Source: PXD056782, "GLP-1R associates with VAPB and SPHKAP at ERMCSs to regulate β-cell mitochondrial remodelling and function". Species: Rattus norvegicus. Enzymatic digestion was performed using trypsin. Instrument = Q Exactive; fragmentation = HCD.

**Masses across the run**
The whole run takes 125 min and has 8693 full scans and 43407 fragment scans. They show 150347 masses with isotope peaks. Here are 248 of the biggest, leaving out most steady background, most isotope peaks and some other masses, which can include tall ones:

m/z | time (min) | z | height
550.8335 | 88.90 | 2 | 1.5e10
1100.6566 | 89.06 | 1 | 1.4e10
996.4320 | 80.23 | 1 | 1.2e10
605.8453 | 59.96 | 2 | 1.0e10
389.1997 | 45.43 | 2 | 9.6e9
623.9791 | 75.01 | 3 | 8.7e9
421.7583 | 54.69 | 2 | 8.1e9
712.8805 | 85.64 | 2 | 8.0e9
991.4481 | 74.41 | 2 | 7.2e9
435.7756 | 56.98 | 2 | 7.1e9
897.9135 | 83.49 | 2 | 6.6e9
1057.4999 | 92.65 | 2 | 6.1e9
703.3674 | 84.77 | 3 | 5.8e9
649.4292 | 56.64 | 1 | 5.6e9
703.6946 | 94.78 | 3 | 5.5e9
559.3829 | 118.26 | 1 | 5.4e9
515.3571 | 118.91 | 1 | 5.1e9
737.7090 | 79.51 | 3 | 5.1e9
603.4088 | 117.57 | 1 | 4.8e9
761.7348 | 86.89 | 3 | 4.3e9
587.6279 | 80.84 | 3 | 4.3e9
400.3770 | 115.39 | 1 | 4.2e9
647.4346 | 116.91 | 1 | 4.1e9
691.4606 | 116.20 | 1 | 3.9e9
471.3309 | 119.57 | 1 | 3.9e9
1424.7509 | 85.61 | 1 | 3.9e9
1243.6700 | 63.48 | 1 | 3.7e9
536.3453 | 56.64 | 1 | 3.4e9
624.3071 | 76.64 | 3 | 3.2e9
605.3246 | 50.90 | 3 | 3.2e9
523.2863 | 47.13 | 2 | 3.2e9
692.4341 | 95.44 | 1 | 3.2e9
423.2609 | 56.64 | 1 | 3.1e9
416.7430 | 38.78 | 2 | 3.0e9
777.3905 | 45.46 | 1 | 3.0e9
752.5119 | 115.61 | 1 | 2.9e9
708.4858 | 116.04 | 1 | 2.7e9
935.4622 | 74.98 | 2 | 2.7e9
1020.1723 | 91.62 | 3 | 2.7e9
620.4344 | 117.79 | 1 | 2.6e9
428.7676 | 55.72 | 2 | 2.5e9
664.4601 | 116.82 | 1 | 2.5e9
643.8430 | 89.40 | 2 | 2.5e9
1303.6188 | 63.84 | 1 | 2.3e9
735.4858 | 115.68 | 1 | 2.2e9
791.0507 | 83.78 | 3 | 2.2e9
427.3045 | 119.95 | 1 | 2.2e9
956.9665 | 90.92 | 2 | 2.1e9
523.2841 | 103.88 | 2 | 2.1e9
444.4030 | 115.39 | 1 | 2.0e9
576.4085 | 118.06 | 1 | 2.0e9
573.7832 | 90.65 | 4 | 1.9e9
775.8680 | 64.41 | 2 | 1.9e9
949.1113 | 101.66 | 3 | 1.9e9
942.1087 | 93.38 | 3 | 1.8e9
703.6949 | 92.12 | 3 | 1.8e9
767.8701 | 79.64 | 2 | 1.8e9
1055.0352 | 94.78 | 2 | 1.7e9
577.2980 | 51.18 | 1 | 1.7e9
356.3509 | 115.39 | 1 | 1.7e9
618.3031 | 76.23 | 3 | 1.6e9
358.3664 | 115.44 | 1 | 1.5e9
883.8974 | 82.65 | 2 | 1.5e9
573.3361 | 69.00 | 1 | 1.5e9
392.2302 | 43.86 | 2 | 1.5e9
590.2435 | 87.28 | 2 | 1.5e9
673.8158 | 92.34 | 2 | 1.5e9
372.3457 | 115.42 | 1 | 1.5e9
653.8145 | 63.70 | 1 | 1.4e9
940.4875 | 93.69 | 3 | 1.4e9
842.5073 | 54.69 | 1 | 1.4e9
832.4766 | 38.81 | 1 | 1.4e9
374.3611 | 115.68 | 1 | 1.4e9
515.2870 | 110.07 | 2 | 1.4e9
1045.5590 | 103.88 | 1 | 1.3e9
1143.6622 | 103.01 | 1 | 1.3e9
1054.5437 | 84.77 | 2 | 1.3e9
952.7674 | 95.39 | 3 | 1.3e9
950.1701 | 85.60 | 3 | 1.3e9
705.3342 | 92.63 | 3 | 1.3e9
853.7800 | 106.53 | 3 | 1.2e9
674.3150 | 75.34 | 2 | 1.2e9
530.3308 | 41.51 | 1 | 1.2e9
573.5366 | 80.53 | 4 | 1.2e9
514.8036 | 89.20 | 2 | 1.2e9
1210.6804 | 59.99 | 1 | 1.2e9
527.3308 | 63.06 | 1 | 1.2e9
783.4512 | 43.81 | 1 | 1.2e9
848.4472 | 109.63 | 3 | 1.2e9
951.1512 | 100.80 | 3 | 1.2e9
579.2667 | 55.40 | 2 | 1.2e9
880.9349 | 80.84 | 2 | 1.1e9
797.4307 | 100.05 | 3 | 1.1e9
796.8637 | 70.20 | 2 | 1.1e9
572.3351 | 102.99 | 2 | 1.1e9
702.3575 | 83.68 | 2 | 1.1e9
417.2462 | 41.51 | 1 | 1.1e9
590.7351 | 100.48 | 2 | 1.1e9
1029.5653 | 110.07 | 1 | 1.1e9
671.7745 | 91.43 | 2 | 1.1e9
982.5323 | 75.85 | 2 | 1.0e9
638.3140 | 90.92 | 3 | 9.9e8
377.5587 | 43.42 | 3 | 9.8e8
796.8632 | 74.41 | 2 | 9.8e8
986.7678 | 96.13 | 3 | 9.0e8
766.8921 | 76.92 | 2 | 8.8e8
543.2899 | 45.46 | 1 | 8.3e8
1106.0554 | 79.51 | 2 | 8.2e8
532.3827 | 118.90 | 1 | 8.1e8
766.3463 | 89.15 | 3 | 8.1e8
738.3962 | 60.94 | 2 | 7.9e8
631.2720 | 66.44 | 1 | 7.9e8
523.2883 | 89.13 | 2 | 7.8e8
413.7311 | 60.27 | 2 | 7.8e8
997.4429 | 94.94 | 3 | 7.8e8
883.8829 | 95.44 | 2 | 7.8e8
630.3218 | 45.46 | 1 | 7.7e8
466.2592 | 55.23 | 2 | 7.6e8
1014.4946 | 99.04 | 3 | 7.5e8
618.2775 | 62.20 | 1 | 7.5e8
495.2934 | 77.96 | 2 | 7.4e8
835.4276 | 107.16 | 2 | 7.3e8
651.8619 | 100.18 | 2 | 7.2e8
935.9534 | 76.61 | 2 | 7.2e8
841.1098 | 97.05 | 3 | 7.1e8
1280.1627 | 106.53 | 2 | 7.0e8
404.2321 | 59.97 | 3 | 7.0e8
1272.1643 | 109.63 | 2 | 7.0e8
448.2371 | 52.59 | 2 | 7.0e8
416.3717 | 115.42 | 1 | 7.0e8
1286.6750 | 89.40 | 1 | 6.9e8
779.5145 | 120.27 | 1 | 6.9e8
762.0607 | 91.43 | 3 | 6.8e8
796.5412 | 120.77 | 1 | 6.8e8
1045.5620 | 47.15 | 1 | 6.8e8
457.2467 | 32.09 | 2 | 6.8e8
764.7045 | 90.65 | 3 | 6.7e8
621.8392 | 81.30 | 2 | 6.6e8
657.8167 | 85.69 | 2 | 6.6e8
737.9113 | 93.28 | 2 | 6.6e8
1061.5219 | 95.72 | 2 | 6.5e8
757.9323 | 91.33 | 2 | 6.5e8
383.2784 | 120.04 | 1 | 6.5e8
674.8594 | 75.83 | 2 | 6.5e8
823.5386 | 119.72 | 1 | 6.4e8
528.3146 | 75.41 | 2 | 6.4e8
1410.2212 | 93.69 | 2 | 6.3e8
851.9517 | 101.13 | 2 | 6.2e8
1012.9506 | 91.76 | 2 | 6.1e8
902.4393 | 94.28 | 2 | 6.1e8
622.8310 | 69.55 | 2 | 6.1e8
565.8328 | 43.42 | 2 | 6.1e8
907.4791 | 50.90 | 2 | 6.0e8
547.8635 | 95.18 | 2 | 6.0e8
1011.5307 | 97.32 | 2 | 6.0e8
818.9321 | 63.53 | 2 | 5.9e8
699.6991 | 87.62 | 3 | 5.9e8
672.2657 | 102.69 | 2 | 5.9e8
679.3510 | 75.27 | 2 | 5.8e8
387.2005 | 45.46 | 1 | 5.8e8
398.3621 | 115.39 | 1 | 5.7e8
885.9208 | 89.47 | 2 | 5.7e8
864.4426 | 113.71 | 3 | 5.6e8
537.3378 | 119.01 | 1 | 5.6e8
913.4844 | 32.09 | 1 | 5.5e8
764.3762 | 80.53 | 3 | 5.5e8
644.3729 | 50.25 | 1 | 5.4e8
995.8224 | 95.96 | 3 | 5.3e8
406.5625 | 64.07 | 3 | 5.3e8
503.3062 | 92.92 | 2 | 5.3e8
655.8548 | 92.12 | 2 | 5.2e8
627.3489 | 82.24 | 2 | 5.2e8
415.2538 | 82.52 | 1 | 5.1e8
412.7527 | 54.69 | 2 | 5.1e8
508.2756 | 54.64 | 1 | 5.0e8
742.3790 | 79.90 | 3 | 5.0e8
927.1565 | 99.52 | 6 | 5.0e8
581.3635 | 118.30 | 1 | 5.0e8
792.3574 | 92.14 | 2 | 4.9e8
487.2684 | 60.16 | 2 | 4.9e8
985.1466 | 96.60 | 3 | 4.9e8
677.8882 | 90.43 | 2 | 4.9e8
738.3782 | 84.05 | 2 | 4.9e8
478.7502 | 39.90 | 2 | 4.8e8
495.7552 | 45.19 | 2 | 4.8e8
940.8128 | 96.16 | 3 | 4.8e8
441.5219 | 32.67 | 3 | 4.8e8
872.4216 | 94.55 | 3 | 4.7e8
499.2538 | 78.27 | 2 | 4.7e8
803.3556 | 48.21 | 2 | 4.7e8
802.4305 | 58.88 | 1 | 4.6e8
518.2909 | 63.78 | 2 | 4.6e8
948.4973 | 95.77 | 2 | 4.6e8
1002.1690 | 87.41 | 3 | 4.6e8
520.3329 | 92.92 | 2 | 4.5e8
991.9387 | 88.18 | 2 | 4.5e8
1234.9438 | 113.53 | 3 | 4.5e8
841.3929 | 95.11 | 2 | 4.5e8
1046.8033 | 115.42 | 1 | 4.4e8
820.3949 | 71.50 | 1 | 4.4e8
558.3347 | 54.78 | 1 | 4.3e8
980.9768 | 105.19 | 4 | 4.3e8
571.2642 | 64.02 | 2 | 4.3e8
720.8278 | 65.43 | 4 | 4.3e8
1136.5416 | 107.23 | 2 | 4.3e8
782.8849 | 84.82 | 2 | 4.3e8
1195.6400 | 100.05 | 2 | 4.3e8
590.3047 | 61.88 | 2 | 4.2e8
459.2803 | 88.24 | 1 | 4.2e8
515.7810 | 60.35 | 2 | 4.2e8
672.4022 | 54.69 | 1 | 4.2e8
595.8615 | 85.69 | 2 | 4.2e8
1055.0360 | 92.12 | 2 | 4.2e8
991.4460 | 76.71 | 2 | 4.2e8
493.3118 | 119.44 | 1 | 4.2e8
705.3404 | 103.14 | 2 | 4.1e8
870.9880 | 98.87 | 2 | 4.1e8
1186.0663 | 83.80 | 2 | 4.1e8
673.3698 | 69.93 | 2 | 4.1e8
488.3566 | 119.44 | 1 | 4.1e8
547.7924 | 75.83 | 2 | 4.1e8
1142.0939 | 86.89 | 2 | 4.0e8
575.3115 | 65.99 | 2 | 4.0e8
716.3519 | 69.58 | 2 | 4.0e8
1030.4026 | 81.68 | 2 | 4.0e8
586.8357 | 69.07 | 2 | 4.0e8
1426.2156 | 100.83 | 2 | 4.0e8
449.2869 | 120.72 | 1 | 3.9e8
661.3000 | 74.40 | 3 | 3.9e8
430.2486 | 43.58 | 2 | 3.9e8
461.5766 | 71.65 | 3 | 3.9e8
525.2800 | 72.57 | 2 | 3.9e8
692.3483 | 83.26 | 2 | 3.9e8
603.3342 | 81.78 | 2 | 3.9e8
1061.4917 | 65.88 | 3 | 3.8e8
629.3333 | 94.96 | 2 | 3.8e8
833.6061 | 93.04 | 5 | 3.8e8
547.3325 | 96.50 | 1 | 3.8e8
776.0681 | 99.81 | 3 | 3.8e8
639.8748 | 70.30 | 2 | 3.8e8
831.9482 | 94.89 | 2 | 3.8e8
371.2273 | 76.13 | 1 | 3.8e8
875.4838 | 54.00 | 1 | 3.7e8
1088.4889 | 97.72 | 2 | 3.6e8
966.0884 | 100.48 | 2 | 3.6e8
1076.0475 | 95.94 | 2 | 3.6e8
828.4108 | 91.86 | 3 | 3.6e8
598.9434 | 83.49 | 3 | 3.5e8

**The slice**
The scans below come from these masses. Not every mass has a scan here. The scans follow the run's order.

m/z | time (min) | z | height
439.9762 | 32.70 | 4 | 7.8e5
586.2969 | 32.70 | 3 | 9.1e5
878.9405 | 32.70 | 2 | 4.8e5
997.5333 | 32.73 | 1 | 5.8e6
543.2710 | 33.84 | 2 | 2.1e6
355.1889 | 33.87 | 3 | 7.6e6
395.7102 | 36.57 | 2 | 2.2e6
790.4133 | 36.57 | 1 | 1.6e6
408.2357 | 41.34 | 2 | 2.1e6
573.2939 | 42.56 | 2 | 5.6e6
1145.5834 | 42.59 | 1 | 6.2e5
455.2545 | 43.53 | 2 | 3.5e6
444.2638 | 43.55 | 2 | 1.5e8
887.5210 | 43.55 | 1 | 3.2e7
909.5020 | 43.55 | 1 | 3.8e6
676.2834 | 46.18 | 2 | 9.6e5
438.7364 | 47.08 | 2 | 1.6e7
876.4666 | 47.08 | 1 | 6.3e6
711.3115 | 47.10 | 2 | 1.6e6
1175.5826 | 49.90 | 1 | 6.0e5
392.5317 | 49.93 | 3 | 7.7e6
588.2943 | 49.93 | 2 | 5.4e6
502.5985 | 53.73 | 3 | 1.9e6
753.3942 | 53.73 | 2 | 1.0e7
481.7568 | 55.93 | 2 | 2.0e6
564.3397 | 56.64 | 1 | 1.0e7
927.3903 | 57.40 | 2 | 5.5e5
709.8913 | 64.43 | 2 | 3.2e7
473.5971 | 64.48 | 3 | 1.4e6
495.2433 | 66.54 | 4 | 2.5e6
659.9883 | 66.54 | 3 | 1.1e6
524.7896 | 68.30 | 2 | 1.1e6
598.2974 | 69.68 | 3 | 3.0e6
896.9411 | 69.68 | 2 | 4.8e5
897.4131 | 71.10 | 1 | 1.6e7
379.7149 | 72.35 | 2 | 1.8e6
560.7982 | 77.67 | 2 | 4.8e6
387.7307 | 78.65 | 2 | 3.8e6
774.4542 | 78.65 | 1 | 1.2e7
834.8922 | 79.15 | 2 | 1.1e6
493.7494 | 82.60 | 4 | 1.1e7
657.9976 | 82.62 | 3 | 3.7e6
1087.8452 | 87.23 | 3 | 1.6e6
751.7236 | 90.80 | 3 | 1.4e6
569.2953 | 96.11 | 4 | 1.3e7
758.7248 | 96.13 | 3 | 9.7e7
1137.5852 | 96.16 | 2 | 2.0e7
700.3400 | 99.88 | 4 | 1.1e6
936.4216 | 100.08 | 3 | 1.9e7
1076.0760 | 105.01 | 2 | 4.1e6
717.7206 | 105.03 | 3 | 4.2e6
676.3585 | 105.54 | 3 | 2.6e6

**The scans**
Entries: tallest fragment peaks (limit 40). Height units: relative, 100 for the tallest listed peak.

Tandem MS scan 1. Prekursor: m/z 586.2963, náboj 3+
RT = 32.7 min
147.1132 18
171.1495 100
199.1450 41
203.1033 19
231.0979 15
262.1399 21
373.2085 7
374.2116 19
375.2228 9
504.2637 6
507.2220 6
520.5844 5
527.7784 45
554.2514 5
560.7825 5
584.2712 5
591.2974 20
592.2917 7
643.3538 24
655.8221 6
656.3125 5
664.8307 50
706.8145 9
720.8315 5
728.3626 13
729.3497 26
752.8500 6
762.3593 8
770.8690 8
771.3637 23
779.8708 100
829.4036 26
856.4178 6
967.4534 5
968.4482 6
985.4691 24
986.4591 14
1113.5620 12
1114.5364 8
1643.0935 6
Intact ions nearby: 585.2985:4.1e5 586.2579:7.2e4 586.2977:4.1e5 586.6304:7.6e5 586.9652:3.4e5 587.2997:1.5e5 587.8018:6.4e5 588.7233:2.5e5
Proposed sequence: VVTESQKEQHSELDK
ID confidence: 0.99
Also possible: n/a
Fragment annotation: 147.11 y1 | 171.15 a2 | 199.15 b2 | 203.10 internal-TE-28 | 231.10 internal-TE | 262.14 y2 | 375.22 y3 | 504.26 y4 | 591.30 y5 | 655.82 y11-18^2+ | 656.31 y11-17^2+ | 664.83 y11^2+ | 720.83 y12-17^2+ | 728.36 y6 | 729.35 y12^2+ | 770.87 y13-18^2+ | 771.36 y13-17^2+ | 779.87 y13^2+ | 829.40 y14^2+ | 856.42 y7 | 967.45 y8-18 | 968.45 y8-17 | 985.47 y8 | 1113.56 y9

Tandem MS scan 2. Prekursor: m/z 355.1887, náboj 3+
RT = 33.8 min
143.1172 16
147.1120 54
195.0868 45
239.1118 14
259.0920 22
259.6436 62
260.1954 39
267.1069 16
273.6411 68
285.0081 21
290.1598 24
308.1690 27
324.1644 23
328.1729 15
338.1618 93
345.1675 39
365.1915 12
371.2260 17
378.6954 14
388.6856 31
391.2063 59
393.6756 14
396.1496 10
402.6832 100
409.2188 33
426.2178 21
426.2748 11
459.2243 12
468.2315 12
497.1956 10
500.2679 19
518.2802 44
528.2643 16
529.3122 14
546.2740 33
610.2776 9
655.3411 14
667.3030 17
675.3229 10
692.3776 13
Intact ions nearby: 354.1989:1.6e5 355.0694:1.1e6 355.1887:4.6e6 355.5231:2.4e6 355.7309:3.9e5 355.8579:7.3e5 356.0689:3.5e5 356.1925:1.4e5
Proposed sequence: HGLTHEELK
ID confidence: 0.99
Also possible: n/a
Fragment annotation: 147.11 y1 | 195.09 b2 | 239.11 internal-TH | 259.09 internal-EE | 259.64 y4^2+ | 260.20 y2 | 267.11 internal-HE | 273.64 b5^2+ | 290.16 b3-18 | 308.17 b3 | 328.17 y5^2+ | 338.16 b6^2+ | 371.23 y3-18 | 378.70 y6^2+ | 391.21 b4-18 | 393.68 b7-18^2+ | 396.15 internal-HEE | 402.68 b7^2+ | 409.22 b4 | 459.22 b8^2+ | 497.20 internal-THEE | 500.27 y4-18 | 518.28 y4 | 528.26 b5-18 | 546.27 b5 | 655.34 y5 | 675.32 b6

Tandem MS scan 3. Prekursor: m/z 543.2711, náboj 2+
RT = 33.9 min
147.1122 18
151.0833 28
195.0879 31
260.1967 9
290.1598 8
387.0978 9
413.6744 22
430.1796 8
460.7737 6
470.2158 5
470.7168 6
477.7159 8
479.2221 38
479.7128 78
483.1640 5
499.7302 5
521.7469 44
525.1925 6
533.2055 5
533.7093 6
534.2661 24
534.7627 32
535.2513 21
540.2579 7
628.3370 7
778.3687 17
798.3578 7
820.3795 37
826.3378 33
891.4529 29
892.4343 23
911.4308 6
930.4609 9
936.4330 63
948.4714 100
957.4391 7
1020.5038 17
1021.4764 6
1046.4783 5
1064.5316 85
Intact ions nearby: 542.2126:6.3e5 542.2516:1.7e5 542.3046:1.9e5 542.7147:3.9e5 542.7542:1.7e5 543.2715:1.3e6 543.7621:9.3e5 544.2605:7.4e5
Compared with scan 2, the neutral mass is about 21.98 Da heavier. Shared peaks include that scan's b2, y1 and y2. Shifted by that mass, divided by the ion's charge: scan 2's b7^2+ to 413.67, b8^2+ to 470.22, y4 to 540.26.
Proposed sequence: HGLTHEELK and a sodium ion in place of a proton (+21.982 Da), position not fixed by the fragments
ID confidence: 0.90
Also possible: n/a
Fragment annotation: 147.11 y1 | 195.09 b2 | 260.20 y2 | 290.16 b3-18 | 413.67 b7^2+ | 470.22 b8^2+ | 470.72 b8^2+ isotope | 534.27 p-18^2+ | 534.76 p-17^2+ | 540.26 y4 | 778.37 y6 | 826.34 b7 | 891.45 y7 | 930.46 y8-18 | 948.47 y8

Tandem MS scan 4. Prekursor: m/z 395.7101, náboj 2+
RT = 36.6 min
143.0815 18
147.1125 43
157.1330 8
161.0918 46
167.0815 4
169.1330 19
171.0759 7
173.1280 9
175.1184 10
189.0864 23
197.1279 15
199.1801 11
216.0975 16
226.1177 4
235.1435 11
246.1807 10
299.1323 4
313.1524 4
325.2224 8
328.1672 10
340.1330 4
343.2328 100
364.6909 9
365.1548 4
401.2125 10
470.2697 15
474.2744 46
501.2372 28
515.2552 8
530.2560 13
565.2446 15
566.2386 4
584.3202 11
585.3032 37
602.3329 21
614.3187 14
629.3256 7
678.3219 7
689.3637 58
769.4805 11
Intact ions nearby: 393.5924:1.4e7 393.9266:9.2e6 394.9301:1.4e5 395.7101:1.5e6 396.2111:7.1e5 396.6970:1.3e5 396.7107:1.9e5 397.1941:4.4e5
Proposed sequence: TSQMPVK
ID confidence: 0.99
Also possible: n/a
Fragment annotation: 147.11 y1 | 161.09 a2 | 169.13 internal-PV-28 | 171.08 b2-18 | 189.09 b2 | 197.13 internal-PV | 216.10 internal-SQ | 246.18 y2 | 299.13 b3-18 | 325.22 y3-18 | 328.17 internal-MPV | 343.23 y3 | 474.27 y4 | 585.30 y5-17 | 602.33 y5 | 689.36 y6

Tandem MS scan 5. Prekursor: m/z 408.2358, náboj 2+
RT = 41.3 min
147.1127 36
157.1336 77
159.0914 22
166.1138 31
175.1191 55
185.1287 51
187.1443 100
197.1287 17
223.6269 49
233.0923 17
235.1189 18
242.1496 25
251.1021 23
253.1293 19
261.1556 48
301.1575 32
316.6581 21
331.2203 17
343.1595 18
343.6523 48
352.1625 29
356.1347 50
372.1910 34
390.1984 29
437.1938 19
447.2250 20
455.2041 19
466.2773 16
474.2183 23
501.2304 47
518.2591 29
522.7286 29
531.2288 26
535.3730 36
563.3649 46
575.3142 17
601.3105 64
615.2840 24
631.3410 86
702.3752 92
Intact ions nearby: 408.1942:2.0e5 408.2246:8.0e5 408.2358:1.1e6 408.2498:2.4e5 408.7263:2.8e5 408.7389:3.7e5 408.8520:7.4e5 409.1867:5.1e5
Proposed sequence: LALQENK
ID confidence: 0.99
Also possible: n/a
Fragment annotation: 147.11 y1 | 157.13 a2 | 185.13 b2 | 261.16 y2 | 372.19 y3-18 | 390.20 y3 | 501.23 y4-17 | 518.26 y4 | 631.34 y5 | 702.38 y6

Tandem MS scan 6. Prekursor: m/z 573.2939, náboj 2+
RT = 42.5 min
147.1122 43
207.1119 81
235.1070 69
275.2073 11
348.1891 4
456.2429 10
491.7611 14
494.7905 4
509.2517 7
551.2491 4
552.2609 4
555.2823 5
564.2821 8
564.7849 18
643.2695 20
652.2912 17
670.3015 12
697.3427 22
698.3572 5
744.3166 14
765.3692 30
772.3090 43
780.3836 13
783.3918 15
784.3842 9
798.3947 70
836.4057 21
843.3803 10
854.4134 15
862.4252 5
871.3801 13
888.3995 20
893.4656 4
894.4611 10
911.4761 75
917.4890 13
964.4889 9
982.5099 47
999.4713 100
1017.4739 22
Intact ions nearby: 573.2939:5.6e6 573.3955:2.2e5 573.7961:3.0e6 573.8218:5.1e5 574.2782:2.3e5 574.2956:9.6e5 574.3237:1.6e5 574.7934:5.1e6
Proposed sequence: YALTGDEVKK with a sodium ion in place of a proton (+21.982 Da) (unlocalised)
ID confidence: 0.90
Also possible: n/a
Fragment annotation: 147.11 y1 | 207.11 a2 | 235.11 b2 | 275.21 y2 | 348.19 b3 | 456.24 y8^2+ | 491.76 y9^2+ | 564.28 p-18^2+ | 564.78 p-17^2+ | 643.27 b6 | 697.34 y6 | 744.32 a7 | 772.31 b7 | 780.38 y7-18 | 798.39 y7 | 843.38 a8 | 871.38 b8 | 893.47 y8-18 | 911.48 y8 | 982.51 y9 | 999.47 b9

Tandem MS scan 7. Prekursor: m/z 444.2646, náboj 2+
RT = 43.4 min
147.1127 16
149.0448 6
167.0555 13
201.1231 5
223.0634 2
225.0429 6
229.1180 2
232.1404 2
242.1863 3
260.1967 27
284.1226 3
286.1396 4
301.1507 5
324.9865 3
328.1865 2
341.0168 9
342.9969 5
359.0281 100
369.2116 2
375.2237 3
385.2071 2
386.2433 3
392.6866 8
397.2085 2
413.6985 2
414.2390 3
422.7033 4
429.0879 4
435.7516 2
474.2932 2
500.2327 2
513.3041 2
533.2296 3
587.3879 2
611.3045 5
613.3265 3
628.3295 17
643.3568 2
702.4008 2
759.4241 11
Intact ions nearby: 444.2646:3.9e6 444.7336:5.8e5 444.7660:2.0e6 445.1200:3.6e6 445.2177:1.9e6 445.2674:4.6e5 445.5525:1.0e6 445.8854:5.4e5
Proposed sequence: KGDIVDIK
ID confidence: 0.99
Also possible: n/a
Fragment annotation: 147.11 y1 | 242.19 y2-18 | 260.20 y2 | 284.12 b3-17 | 286.14 internal-GDI | 301.15 b3 | 328.19 internal-DIV | 375.22 y3 | 385.21 internal-GDIV | 397.21 b4-17 | 414.24 b4 | 435.75 p-17^2+ | 474.29 y4 | 513.30 b5 | 611.30 b6-17 | 628.33 b6 | 702.40 y6 | 759.42 y7

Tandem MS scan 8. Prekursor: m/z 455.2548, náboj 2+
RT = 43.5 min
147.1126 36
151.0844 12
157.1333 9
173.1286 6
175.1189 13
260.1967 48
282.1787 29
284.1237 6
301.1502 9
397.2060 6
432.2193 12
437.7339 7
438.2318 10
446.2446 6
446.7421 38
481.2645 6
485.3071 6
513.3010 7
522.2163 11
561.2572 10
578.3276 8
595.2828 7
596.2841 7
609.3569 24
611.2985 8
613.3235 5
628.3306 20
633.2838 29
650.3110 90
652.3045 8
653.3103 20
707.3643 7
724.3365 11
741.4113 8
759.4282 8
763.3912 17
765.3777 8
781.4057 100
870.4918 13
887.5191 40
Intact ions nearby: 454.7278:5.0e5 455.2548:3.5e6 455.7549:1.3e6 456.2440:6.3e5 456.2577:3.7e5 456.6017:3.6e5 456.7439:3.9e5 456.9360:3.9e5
Compared with scan 7, this peptide measures about 21.98 Da heavier. The peaks in common include scan 7's b3, b5, y1 and y2. Moved by the same mass: scan 7's b6 to 650.31, y3 to 397.21, y7 to 781.41.
Proposed sequence: KGDIVDIK plus a sodium ion in place of a proton (+21.982 Da), site not determined
ID confidence: 0.90
Also possible: n/a
Fragment annotation: 147.11 y1 | 260.20 y2 | 284.12 b3-17 | 301.15 b3 | 397.21 y3 | 446.24 p-18^2+ | 446.74 p-17^2+ | 485.31 a5 | 513.30 b5 | 609.36 y5 | 633.28 b6-17 | 650.31 b6 | 707.36 y6-17 | 763.39 b7 | 781.41 y7

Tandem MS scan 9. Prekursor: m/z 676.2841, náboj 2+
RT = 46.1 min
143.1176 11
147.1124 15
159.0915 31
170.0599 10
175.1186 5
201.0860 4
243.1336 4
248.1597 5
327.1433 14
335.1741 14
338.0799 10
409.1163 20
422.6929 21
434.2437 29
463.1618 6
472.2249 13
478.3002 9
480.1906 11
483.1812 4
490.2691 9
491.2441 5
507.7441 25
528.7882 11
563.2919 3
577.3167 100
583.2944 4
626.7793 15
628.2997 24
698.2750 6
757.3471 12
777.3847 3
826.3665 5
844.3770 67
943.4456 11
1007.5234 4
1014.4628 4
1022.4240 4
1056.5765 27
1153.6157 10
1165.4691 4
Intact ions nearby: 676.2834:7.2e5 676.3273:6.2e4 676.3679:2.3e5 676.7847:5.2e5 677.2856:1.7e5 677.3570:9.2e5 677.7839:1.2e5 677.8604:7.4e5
Proposed sequence: WC(triox)AVSEHENTK
ID confidence: 0.90
Also possible: n/a
Fragment annotation: 147.11 y1 | 159.09 immonium W | 248.16 y2 | 338.08 b2 | 409.12 b3 | 422.69 y7^2+ | 472.22 y8^2+ | 483.18 internal-SEHE | 491.24 y4 | 507.74 y9^2+ | 628.30 y5 | 757.35 y6 | 826.37 y7-18 | 844.38 y7 | 943.45 y8 | 1165.47 y10

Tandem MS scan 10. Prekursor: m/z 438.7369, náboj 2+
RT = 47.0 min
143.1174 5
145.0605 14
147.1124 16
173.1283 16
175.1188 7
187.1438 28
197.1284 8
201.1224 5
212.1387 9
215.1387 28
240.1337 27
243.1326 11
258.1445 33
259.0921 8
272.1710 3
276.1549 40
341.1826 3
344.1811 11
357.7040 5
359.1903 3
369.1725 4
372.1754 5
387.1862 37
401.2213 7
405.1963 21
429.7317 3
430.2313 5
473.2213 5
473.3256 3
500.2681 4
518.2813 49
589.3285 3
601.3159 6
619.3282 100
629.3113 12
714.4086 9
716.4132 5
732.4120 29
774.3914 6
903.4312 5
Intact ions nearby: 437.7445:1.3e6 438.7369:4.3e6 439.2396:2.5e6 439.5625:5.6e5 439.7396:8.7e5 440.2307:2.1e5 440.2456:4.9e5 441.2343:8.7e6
Proposed sequence: GSLTLEEK
ID confidence: 0.99
Also possible: n/a
Fragment annotation: 145.06 b2 | 147.11 y1 | 173.13 internal-SL-28 | 187.14 internal-LT-28 | 197.13 internal-LT-18 | 201.12 internal-SL | 215.14 internal-LT | 240.13 b3-18 | 243.13 internal-LE | 258.14 b3 | 259.09 internal-EE | 276.15 y2 | 341.18 b4-18 | 344.18 internal-TLE | 357.70 y6-18^2+ | 359.19 b4 | 372.18 internal-LEE | 387.19 y3-18 | 401.22 y7-18^2+ | 405.20 y3 | 429.73 p-18^2+ | 473.22 internal-TLEE | 500.27 y4-18 | 518.28 y4 | 601.32 b6 | 619.33 y5 | 714.41 y6-18 | 732.41 y6

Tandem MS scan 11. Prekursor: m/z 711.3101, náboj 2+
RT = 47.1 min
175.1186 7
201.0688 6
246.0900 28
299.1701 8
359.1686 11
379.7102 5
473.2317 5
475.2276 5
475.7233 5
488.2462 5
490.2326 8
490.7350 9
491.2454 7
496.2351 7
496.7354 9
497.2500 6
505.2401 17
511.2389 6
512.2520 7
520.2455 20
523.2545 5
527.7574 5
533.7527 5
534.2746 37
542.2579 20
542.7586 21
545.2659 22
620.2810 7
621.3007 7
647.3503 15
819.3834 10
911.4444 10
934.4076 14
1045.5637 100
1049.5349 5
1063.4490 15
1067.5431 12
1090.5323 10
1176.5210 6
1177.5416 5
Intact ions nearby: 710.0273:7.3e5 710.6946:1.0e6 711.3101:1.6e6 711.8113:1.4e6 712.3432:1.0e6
Proposed sequence: MNIEDAQEEQSK
ID confidence: 0.90
Also possible: n/a
Fragment annotation: 246.09 b2 | 359.17 b3 | 473.23 y4-18 | 491.25 y4 | 620.28 y5 | 819.38 y7 | 934.41 y8 | 1063.45 y9 | 1176.52 y10

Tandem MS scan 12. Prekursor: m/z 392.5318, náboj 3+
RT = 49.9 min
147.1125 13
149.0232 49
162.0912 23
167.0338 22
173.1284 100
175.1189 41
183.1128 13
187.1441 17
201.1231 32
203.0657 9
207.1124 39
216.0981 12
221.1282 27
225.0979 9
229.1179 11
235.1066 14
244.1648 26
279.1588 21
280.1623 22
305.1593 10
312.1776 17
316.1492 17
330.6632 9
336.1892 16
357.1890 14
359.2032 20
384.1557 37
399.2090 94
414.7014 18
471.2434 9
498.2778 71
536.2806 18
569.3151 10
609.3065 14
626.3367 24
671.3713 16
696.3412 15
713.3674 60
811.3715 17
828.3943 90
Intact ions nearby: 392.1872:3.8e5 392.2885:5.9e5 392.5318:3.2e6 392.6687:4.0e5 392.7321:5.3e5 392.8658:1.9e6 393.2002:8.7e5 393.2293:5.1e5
Proposed sequence: FSLDSQVSHR
ID confidence: 0.99
Also possible: n/a
Fragment annotation: 173.13 internal-SL-28 | 175.12 y1 | 183.11 internal-SL-18 | 201.12 internal-SL | 203.07 internal-DS | 207.11 a2 | 216.10 internal-SQ | 225.10 internal-SH | 229.12 internal-LD | 235.11 b2 | 305.16 y5-17^2+ | 312.18 y2 | 316.15 internal-SLD | 357.19 y6^2+ | 399.21 y3 | 414.70 y7^2+ | 471.24 y8^2+ | 498.28 y4 | 609.31 y5-17 | 626.34 y5 | 696.34 y6-17 | 713.37 y6 | 811.37 y7-17 | 828.39 y7

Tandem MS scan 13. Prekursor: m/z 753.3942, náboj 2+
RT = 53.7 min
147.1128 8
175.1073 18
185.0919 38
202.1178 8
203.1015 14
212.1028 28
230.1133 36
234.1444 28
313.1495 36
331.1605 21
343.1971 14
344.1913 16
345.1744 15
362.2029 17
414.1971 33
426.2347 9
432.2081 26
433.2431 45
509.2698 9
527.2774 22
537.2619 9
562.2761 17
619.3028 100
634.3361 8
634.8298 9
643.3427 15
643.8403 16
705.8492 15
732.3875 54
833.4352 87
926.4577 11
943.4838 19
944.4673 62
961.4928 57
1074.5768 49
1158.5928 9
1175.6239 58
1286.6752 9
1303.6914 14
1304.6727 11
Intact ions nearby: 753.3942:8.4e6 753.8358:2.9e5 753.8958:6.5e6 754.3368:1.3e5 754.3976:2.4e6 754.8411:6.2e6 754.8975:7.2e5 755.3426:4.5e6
Proposed sequence: TTQTLQTLGEAQSK
ID confidence: 0.99
Also possible: n/a
Fragment annotation: 147.11 y1 | 175.11 a2 | 185.09 b2-18 | 202.12 internal-TQ-28 | 203.10 b2 | 212.10 internal-TQ-18 | 230.11 internal-TQ | 234.14 y2 | 313.15 b3-18 | 331.16 b3 | 343.20 internal-QTL | 344.19 y3-18 | 345.17 y3-17 | 362.20 y3 | 414.20 b4-18 | 432.21 b4 | 433.24 y4 | 527.28 b5-18 | 562.28 y5 | 619.30 y6 | 643.34 y12-18^2+ | 643.84 y12-18^2+ isotope | 732.39 y7 | 833.44 y8 | 943.48 y9-18 | 944.47 y9-17 | 961.49 y9 | 1074.58 y10 | 1158.59 y11-17 | 1175.62 y11 | 1303.69 y12

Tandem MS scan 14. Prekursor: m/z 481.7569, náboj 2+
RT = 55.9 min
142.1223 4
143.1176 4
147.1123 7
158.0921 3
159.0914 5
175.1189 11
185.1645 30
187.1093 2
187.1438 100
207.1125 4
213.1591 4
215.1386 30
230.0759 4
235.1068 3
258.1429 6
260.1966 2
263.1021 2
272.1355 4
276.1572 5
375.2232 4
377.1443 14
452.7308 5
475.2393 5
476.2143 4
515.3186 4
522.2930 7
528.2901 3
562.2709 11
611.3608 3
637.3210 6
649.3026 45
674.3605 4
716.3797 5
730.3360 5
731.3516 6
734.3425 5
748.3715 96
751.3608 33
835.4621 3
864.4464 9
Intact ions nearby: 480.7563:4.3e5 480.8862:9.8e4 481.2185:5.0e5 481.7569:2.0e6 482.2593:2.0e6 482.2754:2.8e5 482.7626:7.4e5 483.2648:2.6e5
Proposed sequence: TIVSSWNR
ID confidence: 0.99
Also possible: n/a
Fragment annotation: 158.09 y1-17 | 159.09 immonium W | 175.12 y1 | 185.16 internal-IV-28 | 187.11 internal-VS | 187.14 a2 | 213.16 internal-IV | 215.14 b2 | 272.14 y2-17 | 475.24 y3 | 562.27 y4 | 649.30 y5 | 731.35 y6-17 | 748.37 y6

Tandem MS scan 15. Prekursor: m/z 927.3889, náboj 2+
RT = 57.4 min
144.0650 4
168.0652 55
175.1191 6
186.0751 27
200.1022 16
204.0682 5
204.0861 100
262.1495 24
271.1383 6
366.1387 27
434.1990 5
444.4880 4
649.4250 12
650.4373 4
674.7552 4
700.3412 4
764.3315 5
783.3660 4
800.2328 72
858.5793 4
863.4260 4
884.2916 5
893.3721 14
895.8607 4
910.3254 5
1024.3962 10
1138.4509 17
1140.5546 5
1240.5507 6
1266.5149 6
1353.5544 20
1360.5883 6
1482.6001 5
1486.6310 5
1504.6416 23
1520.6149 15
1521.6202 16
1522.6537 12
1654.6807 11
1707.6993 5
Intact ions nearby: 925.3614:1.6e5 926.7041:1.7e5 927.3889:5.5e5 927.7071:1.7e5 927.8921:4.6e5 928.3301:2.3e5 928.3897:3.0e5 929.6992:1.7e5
Proposed sequence: AQATESQNMENCLGDSR
ID confidence: 0.99
Also possible: n/a
Fragment annotation: 175.12 y1 | 200.10 b2 | 262.15 y2 | 271.14 b3 | 434.20 y4 | 764.33 y7 | 893.37 y8 | 1138.45 y10 | 1266.51 y11 | 1353.55 y12 | 1482.60 y13 | 1654.68 y15

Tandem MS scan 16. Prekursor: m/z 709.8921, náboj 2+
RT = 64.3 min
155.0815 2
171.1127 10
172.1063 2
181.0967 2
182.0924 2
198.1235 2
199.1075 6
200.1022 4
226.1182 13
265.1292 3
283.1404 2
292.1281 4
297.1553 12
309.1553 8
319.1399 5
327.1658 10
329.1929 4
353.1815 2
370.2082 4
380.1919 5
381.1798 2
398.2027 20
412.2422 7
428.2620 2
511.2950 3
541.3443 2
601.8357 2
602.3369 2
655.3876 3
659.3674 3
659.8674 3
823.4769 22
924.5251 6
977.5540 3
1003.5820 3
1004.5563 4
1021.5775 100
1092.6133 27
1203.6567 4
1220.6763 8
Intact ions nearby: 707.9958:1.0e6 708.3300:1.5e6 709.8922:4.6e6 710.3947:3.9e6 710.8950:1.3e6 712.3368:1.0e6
Proposed sequence: TPQAPTPANLVGPR
ID confidence: 0.99
Also possible: n/a
Fragment annotation: 155.08 internal-GP | 171.11 a2 | 172.11 internal-QA-28 | 181.10 b2-18 | 198.12 internal-PQ-28 | 199.11 b2 | 200.10 internal-QA | 226.12 internal-PQ | 283.14 internal-PAN | 297.16 internal-PQA | 309.16 b3-18 | 327.17 b3 | 329.19 y3 | 370.21 a4 | 380.19 b4-18 | 381.18 b4-17 | 398.20 b4 | 412.24 y8^2+ | 428.26 y4 | 511.30 y10^2+ | 541.34 y5 | 601.84 y12-18^2+ | 602.34 y12-18^2+ isotope | 655.39 y6 | 659.37 y13^2+ | 659.87 y13^2+ isotope | 823.48 y8 | 924.53 y9 | 1004.56 y10-17 | 1021.58 y10 | 1092.61 y11 | 1203.66 y12-17 | 1220.68 y12

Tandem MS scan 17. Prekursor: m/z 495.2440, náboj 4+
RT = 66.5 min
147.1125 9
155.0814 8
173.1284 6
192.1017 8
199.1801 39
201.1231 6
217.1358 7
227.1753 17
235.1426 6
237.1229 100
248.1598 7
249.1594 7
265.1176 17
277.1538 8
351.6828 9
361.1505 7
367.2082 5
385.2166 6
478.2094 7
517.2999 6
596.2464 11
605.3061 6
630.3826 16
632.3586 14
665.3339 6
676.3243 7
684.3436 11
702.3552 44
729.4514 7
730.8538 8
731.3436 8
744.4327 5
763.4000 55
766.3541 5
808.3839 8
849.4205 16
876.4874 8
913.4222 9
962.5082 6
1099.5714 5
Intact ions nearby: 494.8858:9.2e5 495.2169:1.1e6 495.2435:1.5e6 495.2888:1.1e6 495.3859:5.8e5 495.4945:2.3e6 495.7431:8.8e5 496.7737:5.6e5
Proposed sequence: TYVGPMTEHLFPGYHTK
ID confidence: 0.99
Also possible: n/a
Fragment annotation: 147.11 y1 | 155.08 internal-GP | 237.12 a2 | 248.16 y2 | 265.12 b2 | 351.68 y6^2+ | 367.21 y3-18 | 385.22 y3 | 596.25 internal-PMTEH | 605.31 y5 | 665.33 y11^2+ | 684.34 y6-18 | 702.36 y6 | 730.85 y12^2+ | 849.42 y7 | 962.51 y8 | 1099.57 y9
Likely interfering peptide: M(ox)NVLADALK, 2+, precursor 495.77. Ions: 361.15 b3 | 517.30 y5 | 630.38 y6 | 729.45 y7

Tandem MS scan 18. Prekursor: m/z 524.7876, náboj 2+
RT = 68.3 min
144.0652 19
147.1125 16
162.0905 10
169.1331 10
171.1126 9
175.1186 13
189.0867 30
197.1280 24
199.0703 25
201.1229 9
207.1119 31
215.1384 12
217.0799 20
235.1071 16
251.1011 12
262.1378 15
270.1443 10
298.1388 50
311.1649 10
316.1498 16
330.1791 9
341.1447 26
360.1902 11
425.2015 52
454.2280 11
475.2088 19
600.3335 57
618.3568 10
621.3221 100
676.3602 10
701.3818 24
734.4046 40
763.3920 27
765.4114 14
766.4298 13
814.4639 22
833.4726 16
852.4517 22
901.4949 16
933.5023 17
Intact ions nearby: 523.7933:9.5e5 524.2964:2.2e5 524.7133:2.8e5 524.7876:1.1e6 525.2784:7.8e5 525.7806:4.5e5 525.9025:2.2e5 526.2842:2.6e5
Proposed sequence: FSLTPNEIK
ID confidence: 0.99
Also possible: n/a
Fragment annotation: 147.11 y1 | 207.11 a2 | 235.11 b2 | 330.18 b3-18 | 341.14 internal-PNE | 454.23 internal-PNEI | 600.33 y5 | 701.38 y6 | 814.46 y7 | 901.49 y8

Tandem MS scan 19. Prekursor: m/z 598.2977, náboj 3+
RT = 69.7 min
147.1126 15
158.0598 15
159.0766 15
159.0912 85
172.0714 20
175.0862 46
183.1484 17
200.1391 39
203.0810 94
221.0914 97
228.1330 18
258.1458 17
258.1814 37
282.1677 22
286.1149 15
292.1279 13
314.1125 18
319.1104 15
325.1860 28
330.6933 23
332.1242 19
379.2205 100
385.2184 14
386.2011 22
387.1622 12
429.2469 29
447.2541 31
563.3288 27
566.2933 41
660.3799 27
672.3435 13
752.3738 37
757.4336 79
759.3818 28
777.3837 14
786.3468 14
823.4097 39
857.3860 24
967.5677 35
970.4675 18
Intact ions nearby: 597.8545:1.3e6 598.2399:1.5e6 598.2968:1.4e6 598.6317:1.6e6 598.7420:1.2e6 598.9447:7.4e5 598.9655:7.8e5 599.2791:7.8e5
Proposed sequence: ASGNIHNYLAWYQQK
ID confidence: 0.90
Also possible: n/a
Fragment annotation: 147.11 y1 | 159.08 b2 | 159.09 immonium W | 258.15 y2-17 | 385.22 y3-18 | 386.20 y3-17 | 566.29 y4 | 752.37 y5 | 823.41 y6 | 857.39 b8 | 970.47 b9

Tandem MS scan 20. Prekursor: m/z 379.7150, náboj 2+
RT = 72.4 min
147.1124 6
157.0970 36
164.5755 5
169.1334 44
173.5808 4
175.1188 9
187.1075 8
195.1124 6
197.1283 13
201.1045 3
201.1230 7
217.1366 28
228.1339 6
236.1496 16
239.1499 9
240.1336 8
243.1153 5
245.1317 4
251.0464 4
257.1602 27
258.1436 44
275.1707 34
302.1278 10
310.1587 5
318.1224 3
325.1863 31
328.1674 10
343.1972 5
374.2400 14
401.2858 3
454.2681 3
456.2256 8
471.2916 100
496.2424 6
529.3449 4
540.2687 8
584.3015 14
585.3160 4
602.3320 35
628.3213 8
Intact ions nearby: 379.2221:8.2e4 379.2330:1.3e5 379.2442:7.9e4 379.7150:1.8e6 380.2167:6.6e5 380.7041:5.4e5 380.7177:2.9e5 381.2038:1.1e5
Proposed sequence: (carb)-LMVPAGK
ID confidence: 0.60
Also possible: (carb)-LMPVAGK, probability 0.30
The order of two neighbouring residues is in doubt.
Fragment annotation under the best match: 147.11 y1 | 157.10 b1 | 169.13 internal-VP-28 | 187.11 y2-17 | 197.13 internal-VP | 236.15 y5^2+ | 257.16 y3-18 | 258.14 y3-17 | 275.17 y3 | 325.19 internal-VPAG | 328.17 internal-MVP | 454.27 y5-17 | 471.29 y5 | 602.33 y6

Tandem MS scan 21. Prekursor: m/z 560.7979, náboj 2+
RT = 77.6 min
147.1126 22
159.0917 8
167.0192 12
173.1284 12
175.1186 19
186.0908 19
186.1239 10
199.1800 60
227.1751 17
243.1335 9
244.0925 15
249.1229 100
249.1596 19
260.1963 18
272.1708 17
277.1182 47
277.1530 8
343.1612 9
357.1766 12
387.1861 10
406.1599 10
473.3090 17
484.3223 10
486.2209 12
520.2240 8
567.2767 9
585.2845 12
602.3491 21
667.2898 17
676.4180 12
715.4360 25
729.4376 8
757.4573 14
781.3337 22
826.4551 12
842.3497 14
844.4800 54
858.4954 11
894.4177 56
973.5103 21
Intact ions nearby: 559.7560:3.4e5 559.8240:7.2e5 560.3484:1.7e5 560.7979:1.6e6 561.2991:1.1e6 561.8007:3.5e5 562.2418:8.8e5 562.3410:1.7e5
Proposed sequence: FEELENVLK
ID confidence: 0.99
Also possible: n/a
Fragment annotation: 147.11 y1 | 243.13 internal-EL | 244.09 internal-EN | 249.12 a2 | 260.20 y2 | 277.12 b2 | 343.16 internal-ENV | 357.18 internal-LEN | 406.16 b3 | 473.31 y4 | 486.22 internal-ELEN | 602.35 y5 | 715.44 y6 | 844.48 y7 | 973.51 y8

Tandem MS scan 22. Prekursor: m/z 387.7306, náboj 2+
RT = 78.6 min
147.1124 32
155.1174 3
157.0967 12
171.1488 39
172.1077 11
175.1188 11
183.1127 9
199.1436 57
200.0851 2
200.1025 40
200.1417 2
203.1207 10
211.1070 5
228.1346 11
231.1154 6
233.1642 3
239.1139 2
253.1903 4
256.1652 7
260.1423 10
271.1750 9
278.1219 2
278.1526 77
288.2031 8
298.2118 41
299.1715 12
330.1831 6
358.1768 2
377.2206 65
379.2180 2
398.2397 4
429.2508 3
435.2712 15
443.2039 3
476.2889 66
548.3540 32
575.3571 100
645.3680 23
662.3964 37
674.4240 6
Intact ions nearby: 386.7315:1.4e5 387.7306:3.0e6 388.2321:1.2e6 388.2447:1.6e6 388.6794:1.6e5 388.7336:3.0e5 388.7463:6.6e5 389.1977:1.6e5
Proposed sequence: (carb)-GVVVVMK
ID confidence: 0.85
Also possible: other, probability 0.15
Fragment annotation: 147.11 y1 | 171.15 internal-VV-28 | 172.11 a2 | 199.14 internal-VV | 200.10 b2 | 203.12 internal-VM-28 | 231.12 internal-VM | 260.14 y2-18 | 271.18 a3 | 278.15 y2 | 298.21 internal-VVV | 299.17 b3 | 330.18 internal-VVM | 377.22 y3 | 379.22 p-17^2+ | 398.24 b4 | 429.25 internal-VVVM | 476.29 y4 | 575.36 y5 | 674.42 y6

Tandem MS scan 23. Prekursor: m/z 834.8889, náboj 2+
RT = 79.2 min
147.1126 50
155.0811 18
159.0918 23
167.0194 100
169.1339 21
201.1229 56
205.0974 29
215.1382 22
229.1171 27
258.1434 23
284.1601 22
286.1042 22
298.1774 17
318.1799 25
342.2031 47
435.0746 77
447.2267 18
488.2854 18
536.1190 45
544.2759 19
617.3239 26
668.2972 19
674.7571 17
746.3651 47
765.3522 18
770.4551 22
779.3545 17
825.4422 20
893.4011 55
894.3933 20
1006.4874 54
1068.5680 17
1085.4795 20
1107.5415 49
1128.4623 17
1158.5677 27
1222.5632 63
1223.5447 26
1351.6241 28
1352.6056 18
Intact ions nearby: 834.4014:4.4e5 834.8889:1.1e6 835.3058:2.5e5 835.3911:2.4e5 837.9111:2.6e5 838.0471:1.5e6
Proposed sequence: FGIEDTLM(ox)EENVQK
ID confidence: 0.90
Also possible: n/a
Fragment annotation: 147.11 y1 | 205.10 b2 | 258.14 y2-17 | 318.18 b3 | 447.23 b4 | 488.29 y4 | 617.32 y5 | 746.37 y6 | 893.40 y7 | 1006.49 y8 | 1107.54 y9 | 1158.57 y10-64 | 1222.56 y10 | 1351.62 y11

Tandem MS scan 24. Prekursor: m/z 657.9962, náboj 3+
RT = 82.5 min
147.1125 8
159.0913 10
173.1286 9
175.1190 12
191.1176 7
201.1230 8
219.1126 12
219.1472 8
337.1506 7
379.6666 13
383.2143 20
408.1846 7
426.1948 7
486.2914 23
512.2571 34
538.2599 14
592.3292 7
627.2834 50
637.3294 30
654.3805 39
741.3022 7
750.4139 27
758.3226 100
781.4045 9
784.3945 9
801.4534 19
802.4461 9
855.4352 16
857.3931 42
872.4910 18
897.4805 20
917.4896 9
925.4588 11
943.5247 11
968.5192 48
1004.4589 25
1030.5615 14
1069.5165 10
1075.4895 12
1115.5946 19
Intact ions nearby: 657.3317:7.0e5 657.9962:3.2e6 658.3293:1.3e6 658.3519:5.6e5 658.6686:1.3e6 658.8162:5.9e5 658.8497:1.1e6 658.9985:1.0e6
Proposed sequence: LGTHEVIFAFVMDEHAR
ID confidence: 0.99
Also possible: n/a
Fragment annotation: 175.12 y1 | 191.12 internal-FA-28 | 219.11 internal-FA | 379.67 y6^2+ | 383.21 y3 | 512.26 y4 | 538.26 b5 | 627.28 y5 | 637.33 b6 | 741.30 y6-17 | 750.41 b7 | 758.32 y6 | 857.39 y7 | 897.48 b8 | 968.52 b9 | 1004.46 y8 | 1075.49 y9 | 1115.59 b10

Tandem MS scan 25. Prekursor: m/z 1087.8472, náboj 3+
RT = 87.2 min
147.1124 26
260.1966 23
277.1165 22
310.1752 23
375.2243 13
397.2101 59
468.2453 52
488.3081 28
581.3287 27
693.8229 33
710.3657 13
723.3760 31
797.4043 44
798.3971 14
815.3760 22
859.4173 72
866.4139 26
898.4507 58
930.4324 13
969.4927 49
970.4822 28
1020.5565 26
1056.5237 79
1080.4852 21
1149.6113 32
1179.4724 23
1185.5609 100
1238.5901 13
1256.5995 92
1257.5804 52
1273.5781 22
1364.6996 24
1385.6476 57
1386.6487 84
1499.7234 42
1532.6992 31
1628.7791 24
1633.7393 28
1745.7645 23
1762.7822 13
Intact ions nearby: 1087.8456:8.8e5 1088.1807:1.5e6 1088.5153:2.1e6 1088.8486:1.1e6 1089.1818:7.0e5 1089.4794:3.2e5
Proposed sequence: TAQLTHAGGGSGFSGGLETFEAESATSELASYK
ID confidence: 0.99
Also possible: n/a
Fragment annotation: 147.11 y1 | 277.12 internal-FE | 310.18 y2 | 397.21 y3 | 468.25 y4 | 581.33 y5 | 693.82 b16^2+ | 710.37 y6 | 723.38 b7 | 797.40 y7 | 898.45 y8 | 930.43 b20-17^2+ | 969.49 y9 | 1056.52 y10 | 1185.56 b13 | 1238.59 y12-18 | 1256.60 y12 | 1385.65 y13 | 1386.65 b16 | 1499.72 b17 | 1532.70 y14 | 1628.78 b18 | 1633.74 y15 | 1745.76 y16-17 | 1762.78 y16

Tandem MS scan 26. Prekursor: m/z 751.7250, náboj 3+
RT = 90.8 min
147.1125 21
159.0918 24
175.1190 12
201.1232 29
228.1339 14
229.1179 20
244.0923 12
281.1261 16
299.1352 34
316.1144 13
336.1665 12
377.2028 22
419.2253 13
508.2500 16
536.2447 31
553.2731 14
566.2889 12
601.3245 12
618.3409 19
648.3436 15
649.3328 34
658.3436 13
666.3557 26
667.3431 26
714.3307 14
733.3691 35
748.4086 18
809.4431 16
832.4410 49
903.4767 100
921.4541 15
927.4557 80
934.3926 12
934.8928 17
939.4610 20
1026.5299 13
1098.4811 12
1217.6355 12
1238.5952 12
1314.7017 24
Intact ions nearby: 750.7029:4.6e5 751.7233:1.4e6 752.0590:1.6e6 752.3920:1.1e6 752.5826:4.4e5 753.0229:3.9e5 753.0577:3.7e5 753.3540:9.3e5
Proposed sequence: QGNGPVLVCAPSNIAVDQLTEK
ID confidence: 0.90
Also possible: n/a
Fragment annotation: 147.11 y1 | 228.13 internal-NI | 244.09 internal-DQ | 281.13 internal-PSN-18 | 299.14 internal-PSN | 377.20 y3 | 536.24 b6-17 | 553.27 b6 | 601.32 y5-17 | 618.34 y5 | 648.34 b7-18 | 649.33 b7-17 | 666.36 b7 | 733.37 y6 | 832.44 y7 | 903.48 y8 | 921.45 b10-18 | 939.46 b10 | 1217.64 y11

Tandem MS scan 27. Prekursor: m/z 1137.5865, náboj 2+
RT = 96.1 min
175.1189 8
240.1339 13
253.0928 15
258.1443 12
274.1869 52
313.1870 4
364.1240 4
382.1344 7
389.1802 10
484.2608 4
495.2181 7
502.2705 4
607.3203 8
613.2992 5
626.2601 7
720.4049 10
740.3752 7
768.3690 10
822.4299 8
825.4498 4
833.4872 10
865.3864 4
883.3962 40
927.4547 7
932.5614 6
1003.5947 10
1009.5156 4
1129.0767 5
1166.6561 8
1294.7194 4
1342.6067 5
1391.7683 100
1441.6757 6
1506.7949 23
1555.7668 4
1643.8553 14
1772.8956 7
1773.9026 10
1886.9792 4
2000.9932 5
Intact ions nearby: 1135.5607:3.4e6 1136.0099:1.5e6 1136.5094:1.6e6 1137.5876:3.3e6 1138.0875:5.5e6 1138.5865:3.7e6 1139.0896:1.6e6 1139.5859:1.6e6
Proposed sequence: ASVMLEHDPQYAVILAFDVR
ID confidence: 0.99
Also possible: n/a
Fragment annotation: 175.12 y1 | 240.13 b3-18 | 253.09 internal-HD | 258.14 b3 | 274.19 y2 | 364.12 internal-EHD-18 | 382.13 internal-EHD | 389.18 internal-PQY | 484.26 b5-18 | 495.22 internal-LEHD | 502.27 b5 | 607.32 y5 | 613.30 b6-18 | 720.40 y6 | 740.38 a7 | 768.37 b7 | 822.43 y14^2+ | 833.49 y7 | 865.39 b8-18 | 883.40 b8 | 932.56 y8 | 1003.59 y9 | 1129.08 p-17^2+ | 1166.66 y10 | 1294.72 y11 | 1342.61 b12 | 1391.77 y12 | 1441.68 b13 | 1506.79 y13 | 1643.86 y14 | 1772.90 y15 | 1773.90 y15 isotope | 2000.99 b18

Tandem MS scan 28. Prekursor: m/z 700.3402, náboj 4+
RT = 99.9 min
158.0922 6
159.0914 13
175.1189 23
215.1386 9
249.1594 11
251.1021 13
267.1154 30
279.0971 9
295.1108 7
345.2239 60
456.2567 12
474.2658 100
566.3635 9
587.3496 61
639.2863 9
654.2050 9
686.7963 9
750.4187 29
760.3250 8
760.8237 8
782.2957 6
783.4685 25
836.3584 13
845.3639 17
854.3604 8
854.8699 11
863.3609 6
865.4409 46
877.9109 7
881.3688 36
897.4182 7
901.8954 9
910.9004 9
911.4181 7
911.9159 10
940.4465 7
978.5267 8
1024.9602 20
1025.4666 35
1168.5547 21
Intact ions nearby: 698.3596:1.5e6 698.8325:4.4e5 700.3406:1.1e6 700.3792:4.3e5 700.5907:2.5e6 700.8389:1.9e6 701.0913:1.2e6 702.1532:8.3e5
Proposed sequence: MYDEDKVPEQHFSTLLDYLEGLR
ID confidence: 0.99
Also possible: n/a
Fragment annotation: 158.09 y1-17 | 175.12 y1 | 215.14 internal-TL | 251.10 internal-YD-28 | 267.12 a2 | 279.10 internal-YD | 295.11 b2 | 345.22 y3 | 456.26 y4-18 | 474.27 y4 | 587.35 y5 | 639.29 internal-PEQHF | 654.21 b5 | 686.80 b11^2+ | 750.42 y6 | 760.33 b12^2+ | 760.82 b12^2+ isotope | 782.30 b6 | 845.36 b14-18^2+ | 854.36 b14^2+ | 863.36 b7-18 | 865.44 y7 | 881.37 b7 | 901.90 b15-18^2+ | 910.90 b15^2+ | 978.53 y8 | 1024.96 b17^2+ | 1025.47 b17^2+ isotope

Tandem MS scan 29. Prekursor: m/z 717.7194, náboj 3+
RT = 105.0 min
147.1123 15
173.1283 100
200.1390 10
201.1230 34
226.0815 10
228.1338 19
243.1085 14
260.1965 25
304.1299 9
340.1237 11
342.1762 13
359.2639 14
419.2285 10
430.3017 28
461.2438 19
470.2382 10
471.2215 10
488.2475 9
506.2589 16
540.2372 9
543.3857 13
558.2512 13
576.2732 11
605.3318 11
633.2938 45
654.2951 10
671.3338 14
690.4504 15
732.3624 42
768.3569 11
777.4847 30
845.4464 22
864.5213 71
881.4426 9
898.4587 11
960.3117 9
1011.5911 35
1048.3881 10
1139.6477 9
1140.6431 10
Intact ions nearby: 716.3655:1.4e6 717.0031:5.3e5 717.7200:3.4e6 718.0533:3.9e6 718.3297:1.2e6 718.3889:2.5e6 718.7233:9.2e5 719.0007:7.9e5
Proposed sequence: SIENNLNLNQFSSFIAVIK
ID confidence: 0.99
Also possible: n/a
Fragment annotation: 147.11 y1 | 173.13 a2 | 200.14 internal-NL-28 | 201.12 b2 | 228.13 internal-NL | 243.11 internal-NQ | 260.20 y2 | 342.18 internal-NNL | 359.26 y3 | 419.23 internal-SFIA | 430.30 y4 | 470.24 internal-NLNQ | 471.22 internal-IENN | 540.24 b5-18 | 543.39 y5 | 558.25 b5 | 671.33 b6 | 690.45 y6 | 768.36 b7-17 | 777.48 y7 | 864.52 y8 | 881.44 b8-17 | 898.46 b8 | 1011.59 y9 | 1139.65 y10 | 1140.64 y10 isotope

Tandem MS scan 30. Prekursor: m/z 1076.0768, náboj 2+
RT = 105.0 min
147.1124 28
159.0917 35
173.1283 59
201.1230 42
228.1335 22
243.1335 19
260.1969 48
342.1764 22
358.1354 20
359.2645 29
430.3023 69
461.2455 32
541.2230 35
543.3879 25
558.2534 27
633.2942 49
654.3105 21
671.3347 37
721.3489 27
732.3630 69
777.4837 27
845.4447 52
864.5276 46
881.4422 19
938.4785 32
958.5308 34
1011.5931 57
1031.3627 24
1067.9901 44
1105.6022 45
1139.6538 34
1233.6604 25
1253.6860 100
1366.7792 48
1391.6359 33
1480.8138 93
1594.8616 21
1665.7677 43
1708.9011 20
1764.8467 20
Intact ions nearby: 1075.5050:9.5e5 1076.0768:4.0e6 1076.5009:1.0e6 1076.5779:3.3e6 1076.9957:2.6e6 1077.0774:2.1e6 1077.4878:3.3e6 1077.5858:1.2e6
The same neutral mass as scan 29, in a different charge state and at about the same time. Shared peaks include that scan's y2, y3, y4, y5, y7, y8, y9 and y10.
Proposed sequence: SIENNLNLNQFSSFIAVIK
ID confidence: 0.99
Also possible: n/a
Fragment annotation: 147.11 y1 | 173.13 a2 | 201.12 b2 | 228.13 internal-NL | 243.13 internal-IE | 260.20 y2 | 342.18 internal-NNL | 358.14 internal-ENN | 359.26 y3 | 430.30 y4 | 541.22 b5-17 | 543.39 y5 | 558.25 b5 | 654.31 b6-17 | 671.33 b6 | 777.48 y7 | 864.53 y8 | 881.44 b8-17 | 1011.59 y9 | 1139.65 y10 | 1253.69 y11 | 1366.78 y12 | 1480.81 y13

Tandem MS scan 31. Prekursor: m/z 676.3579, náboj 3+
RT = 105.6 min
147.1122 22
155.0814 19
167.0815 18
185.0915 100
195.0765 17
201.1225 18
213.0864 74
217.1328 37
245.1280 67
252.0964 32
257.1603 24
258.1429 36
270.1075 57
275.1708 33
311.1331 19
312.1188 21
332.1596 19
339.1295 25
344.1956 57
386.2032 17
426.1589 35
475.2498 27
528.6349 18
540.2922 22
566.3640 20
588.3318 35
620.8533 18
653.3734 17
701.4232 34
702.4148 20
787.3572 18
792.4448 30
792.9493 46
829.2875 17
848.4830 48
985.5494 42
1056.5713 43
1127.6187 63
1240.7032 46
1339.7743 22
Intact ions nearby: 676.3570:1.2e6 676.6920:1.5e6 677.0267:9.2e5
Proposed sequence: DPGSSPFVIAAHFLLAEQK
ID confidence: 0.99
Also possible: n/a
Fragment annotation: 147.11 y1 | 155.08 internal-PG | 185.09 a2 | 195.08 b2-18 | 213.09 b2 | 217.13 internal-PF-28 | 245.13 internal-PF | 252.10 b3-18 | 257.16 y2-18 | 258.14 y2-17 | 270.11 b3 | 275.17 y2 | 332.16 internal-SPF | 339.13 b4-18 | 344.20 internal-PFV | 386.20 y3-18 | 426.16 b5-18 | 475.25 y4 | 588.33 y5 | 620.85 y11^2+ | 701.42 y6 | 787.36 b8 | 792.44 y14^2+ | 792.95 y14^2+ isotope | 848.48 y7 | 985.55 y8 | 1056.57 y9 | 1127.62 y10 | 1240.70 y11 | 1339.77 y12

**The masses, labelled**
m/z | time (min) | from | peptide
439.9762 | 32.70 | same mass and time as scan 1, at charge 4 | VVTESQKEQHSELDK
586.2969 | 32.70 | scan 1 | VVTESQKEQHSELDK
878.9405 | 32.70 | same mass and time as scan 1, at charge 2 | VVTESQKEQHSELDK
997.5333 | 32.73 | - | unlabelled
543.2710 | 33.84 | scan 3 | HGLTHEELK and a sodium ion in place of a proton (+21.982 Da), position not fixed by the fragments
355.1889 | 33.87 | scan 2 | HGLTHEELK
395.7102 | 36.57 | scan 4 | TSQMPVK
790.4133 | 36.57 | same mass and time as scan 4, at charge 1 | TSQMPVK
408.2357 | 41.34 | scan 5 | LALQENK
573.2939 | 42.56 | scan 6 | YALTGDEVKK with a sodium ion in place of a proton (+21.982 Da); the site is not settled
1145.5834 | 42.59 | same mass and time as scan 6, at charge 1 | YALTGDEVKK plus a sodium ion in place of a proton (+21.982 Da), site not determined
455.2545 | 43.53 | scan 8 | KGDIVDIK with a sodium ion in place of a proton (+21.982 Da) (unlocalised)
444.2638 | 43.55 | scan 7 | KGDIVDIK
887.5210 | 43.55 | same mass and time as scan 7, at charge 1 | KGDIVDIK
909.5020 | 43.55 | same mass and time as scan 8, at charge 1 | KGDIVDIK + a sodium ion in place of a proton (+21.982 Da) (site open)
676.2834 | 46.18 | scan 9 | WC(triox)AVSEHENTK
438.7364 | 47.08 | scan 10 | GSLTLEEK
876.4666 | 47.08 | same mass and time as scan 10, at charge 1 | GSLTLEEK
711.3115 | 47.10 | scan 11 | MNIEDAQEEQSK
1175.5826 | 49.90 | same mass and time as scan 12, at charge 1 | FSLDSQVSHR
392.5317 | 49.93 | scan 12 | FSLDSQVSHR
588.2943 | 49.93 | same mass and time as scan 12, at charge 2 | FSLDSQVSHR
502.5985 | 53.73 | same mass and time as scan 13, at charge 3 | TTQTLQTLGEAQSK
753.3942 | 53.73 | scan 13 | TTQTLQTLGEAQSK
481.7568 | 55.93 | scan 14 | TIVSSWNR
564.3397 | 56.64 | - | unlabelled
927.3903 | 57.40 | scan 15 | AQATESQNMENCLGDSR
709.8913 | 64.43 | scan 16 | TPQAPTPANLVGPR
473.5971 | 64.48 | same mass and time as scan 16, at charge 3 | TPQAPTPANLVGPR
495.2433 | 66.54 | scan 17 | TYVGPMTEHLFPGYHTK
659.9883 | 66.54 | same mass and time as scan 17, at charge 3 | TYVGPMTEHLFPGYHTK
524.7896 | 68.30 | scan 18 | FSLTPNEIK
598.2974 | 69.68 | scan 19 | ASGNIHNYLAWYQQK
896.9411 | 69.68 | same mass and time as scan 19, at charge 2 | ASGNIHNYLAWYQQK
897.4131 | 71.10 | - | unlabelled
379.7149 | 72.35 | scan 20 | (carb)-LMVPAGK (uncertain)
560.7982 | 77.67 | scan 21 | FEELENVLK
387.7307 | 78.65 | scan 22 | (carb)-GVVVVMK
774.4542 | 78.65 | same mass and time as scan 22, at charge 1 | (carb)-GVVVVMK
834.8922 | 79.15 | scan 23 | FGIEDTLM(ox)EENVQK
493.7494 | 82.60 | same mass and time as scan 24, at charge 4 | LGTHEVIFAFVMDEHAR
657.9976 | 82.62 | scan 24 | LGTHEVIFAFVMDEHAR
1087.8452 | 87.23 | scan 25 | TAQLTHAGGGSGFSGGLETFEAESATSELASYK
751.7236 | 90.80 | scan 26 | QGNGPVLVCAPSNIAVDQLTEK
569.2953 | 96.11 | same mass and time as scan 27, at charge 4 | ASVMLEHDPQYAVILAFDVR
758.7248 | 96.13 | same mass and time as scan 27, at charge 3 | ASVMLEHDPQYAVILAFDVR
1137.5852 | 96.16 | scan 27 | ASVMLEHDPQYAVILAFDVR
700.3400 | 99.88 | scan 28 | MYDEDKVPEQHFSTLLDYLEGLR
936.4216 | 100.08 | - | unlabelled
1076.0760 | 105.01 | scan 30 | SIENNLNLNQFSSFIAVIK
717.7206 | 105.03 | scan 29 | SIENNLNLNQFSSFIAVIK
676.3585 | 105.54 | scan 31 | DPGSSPFVIAAHFLLAEQK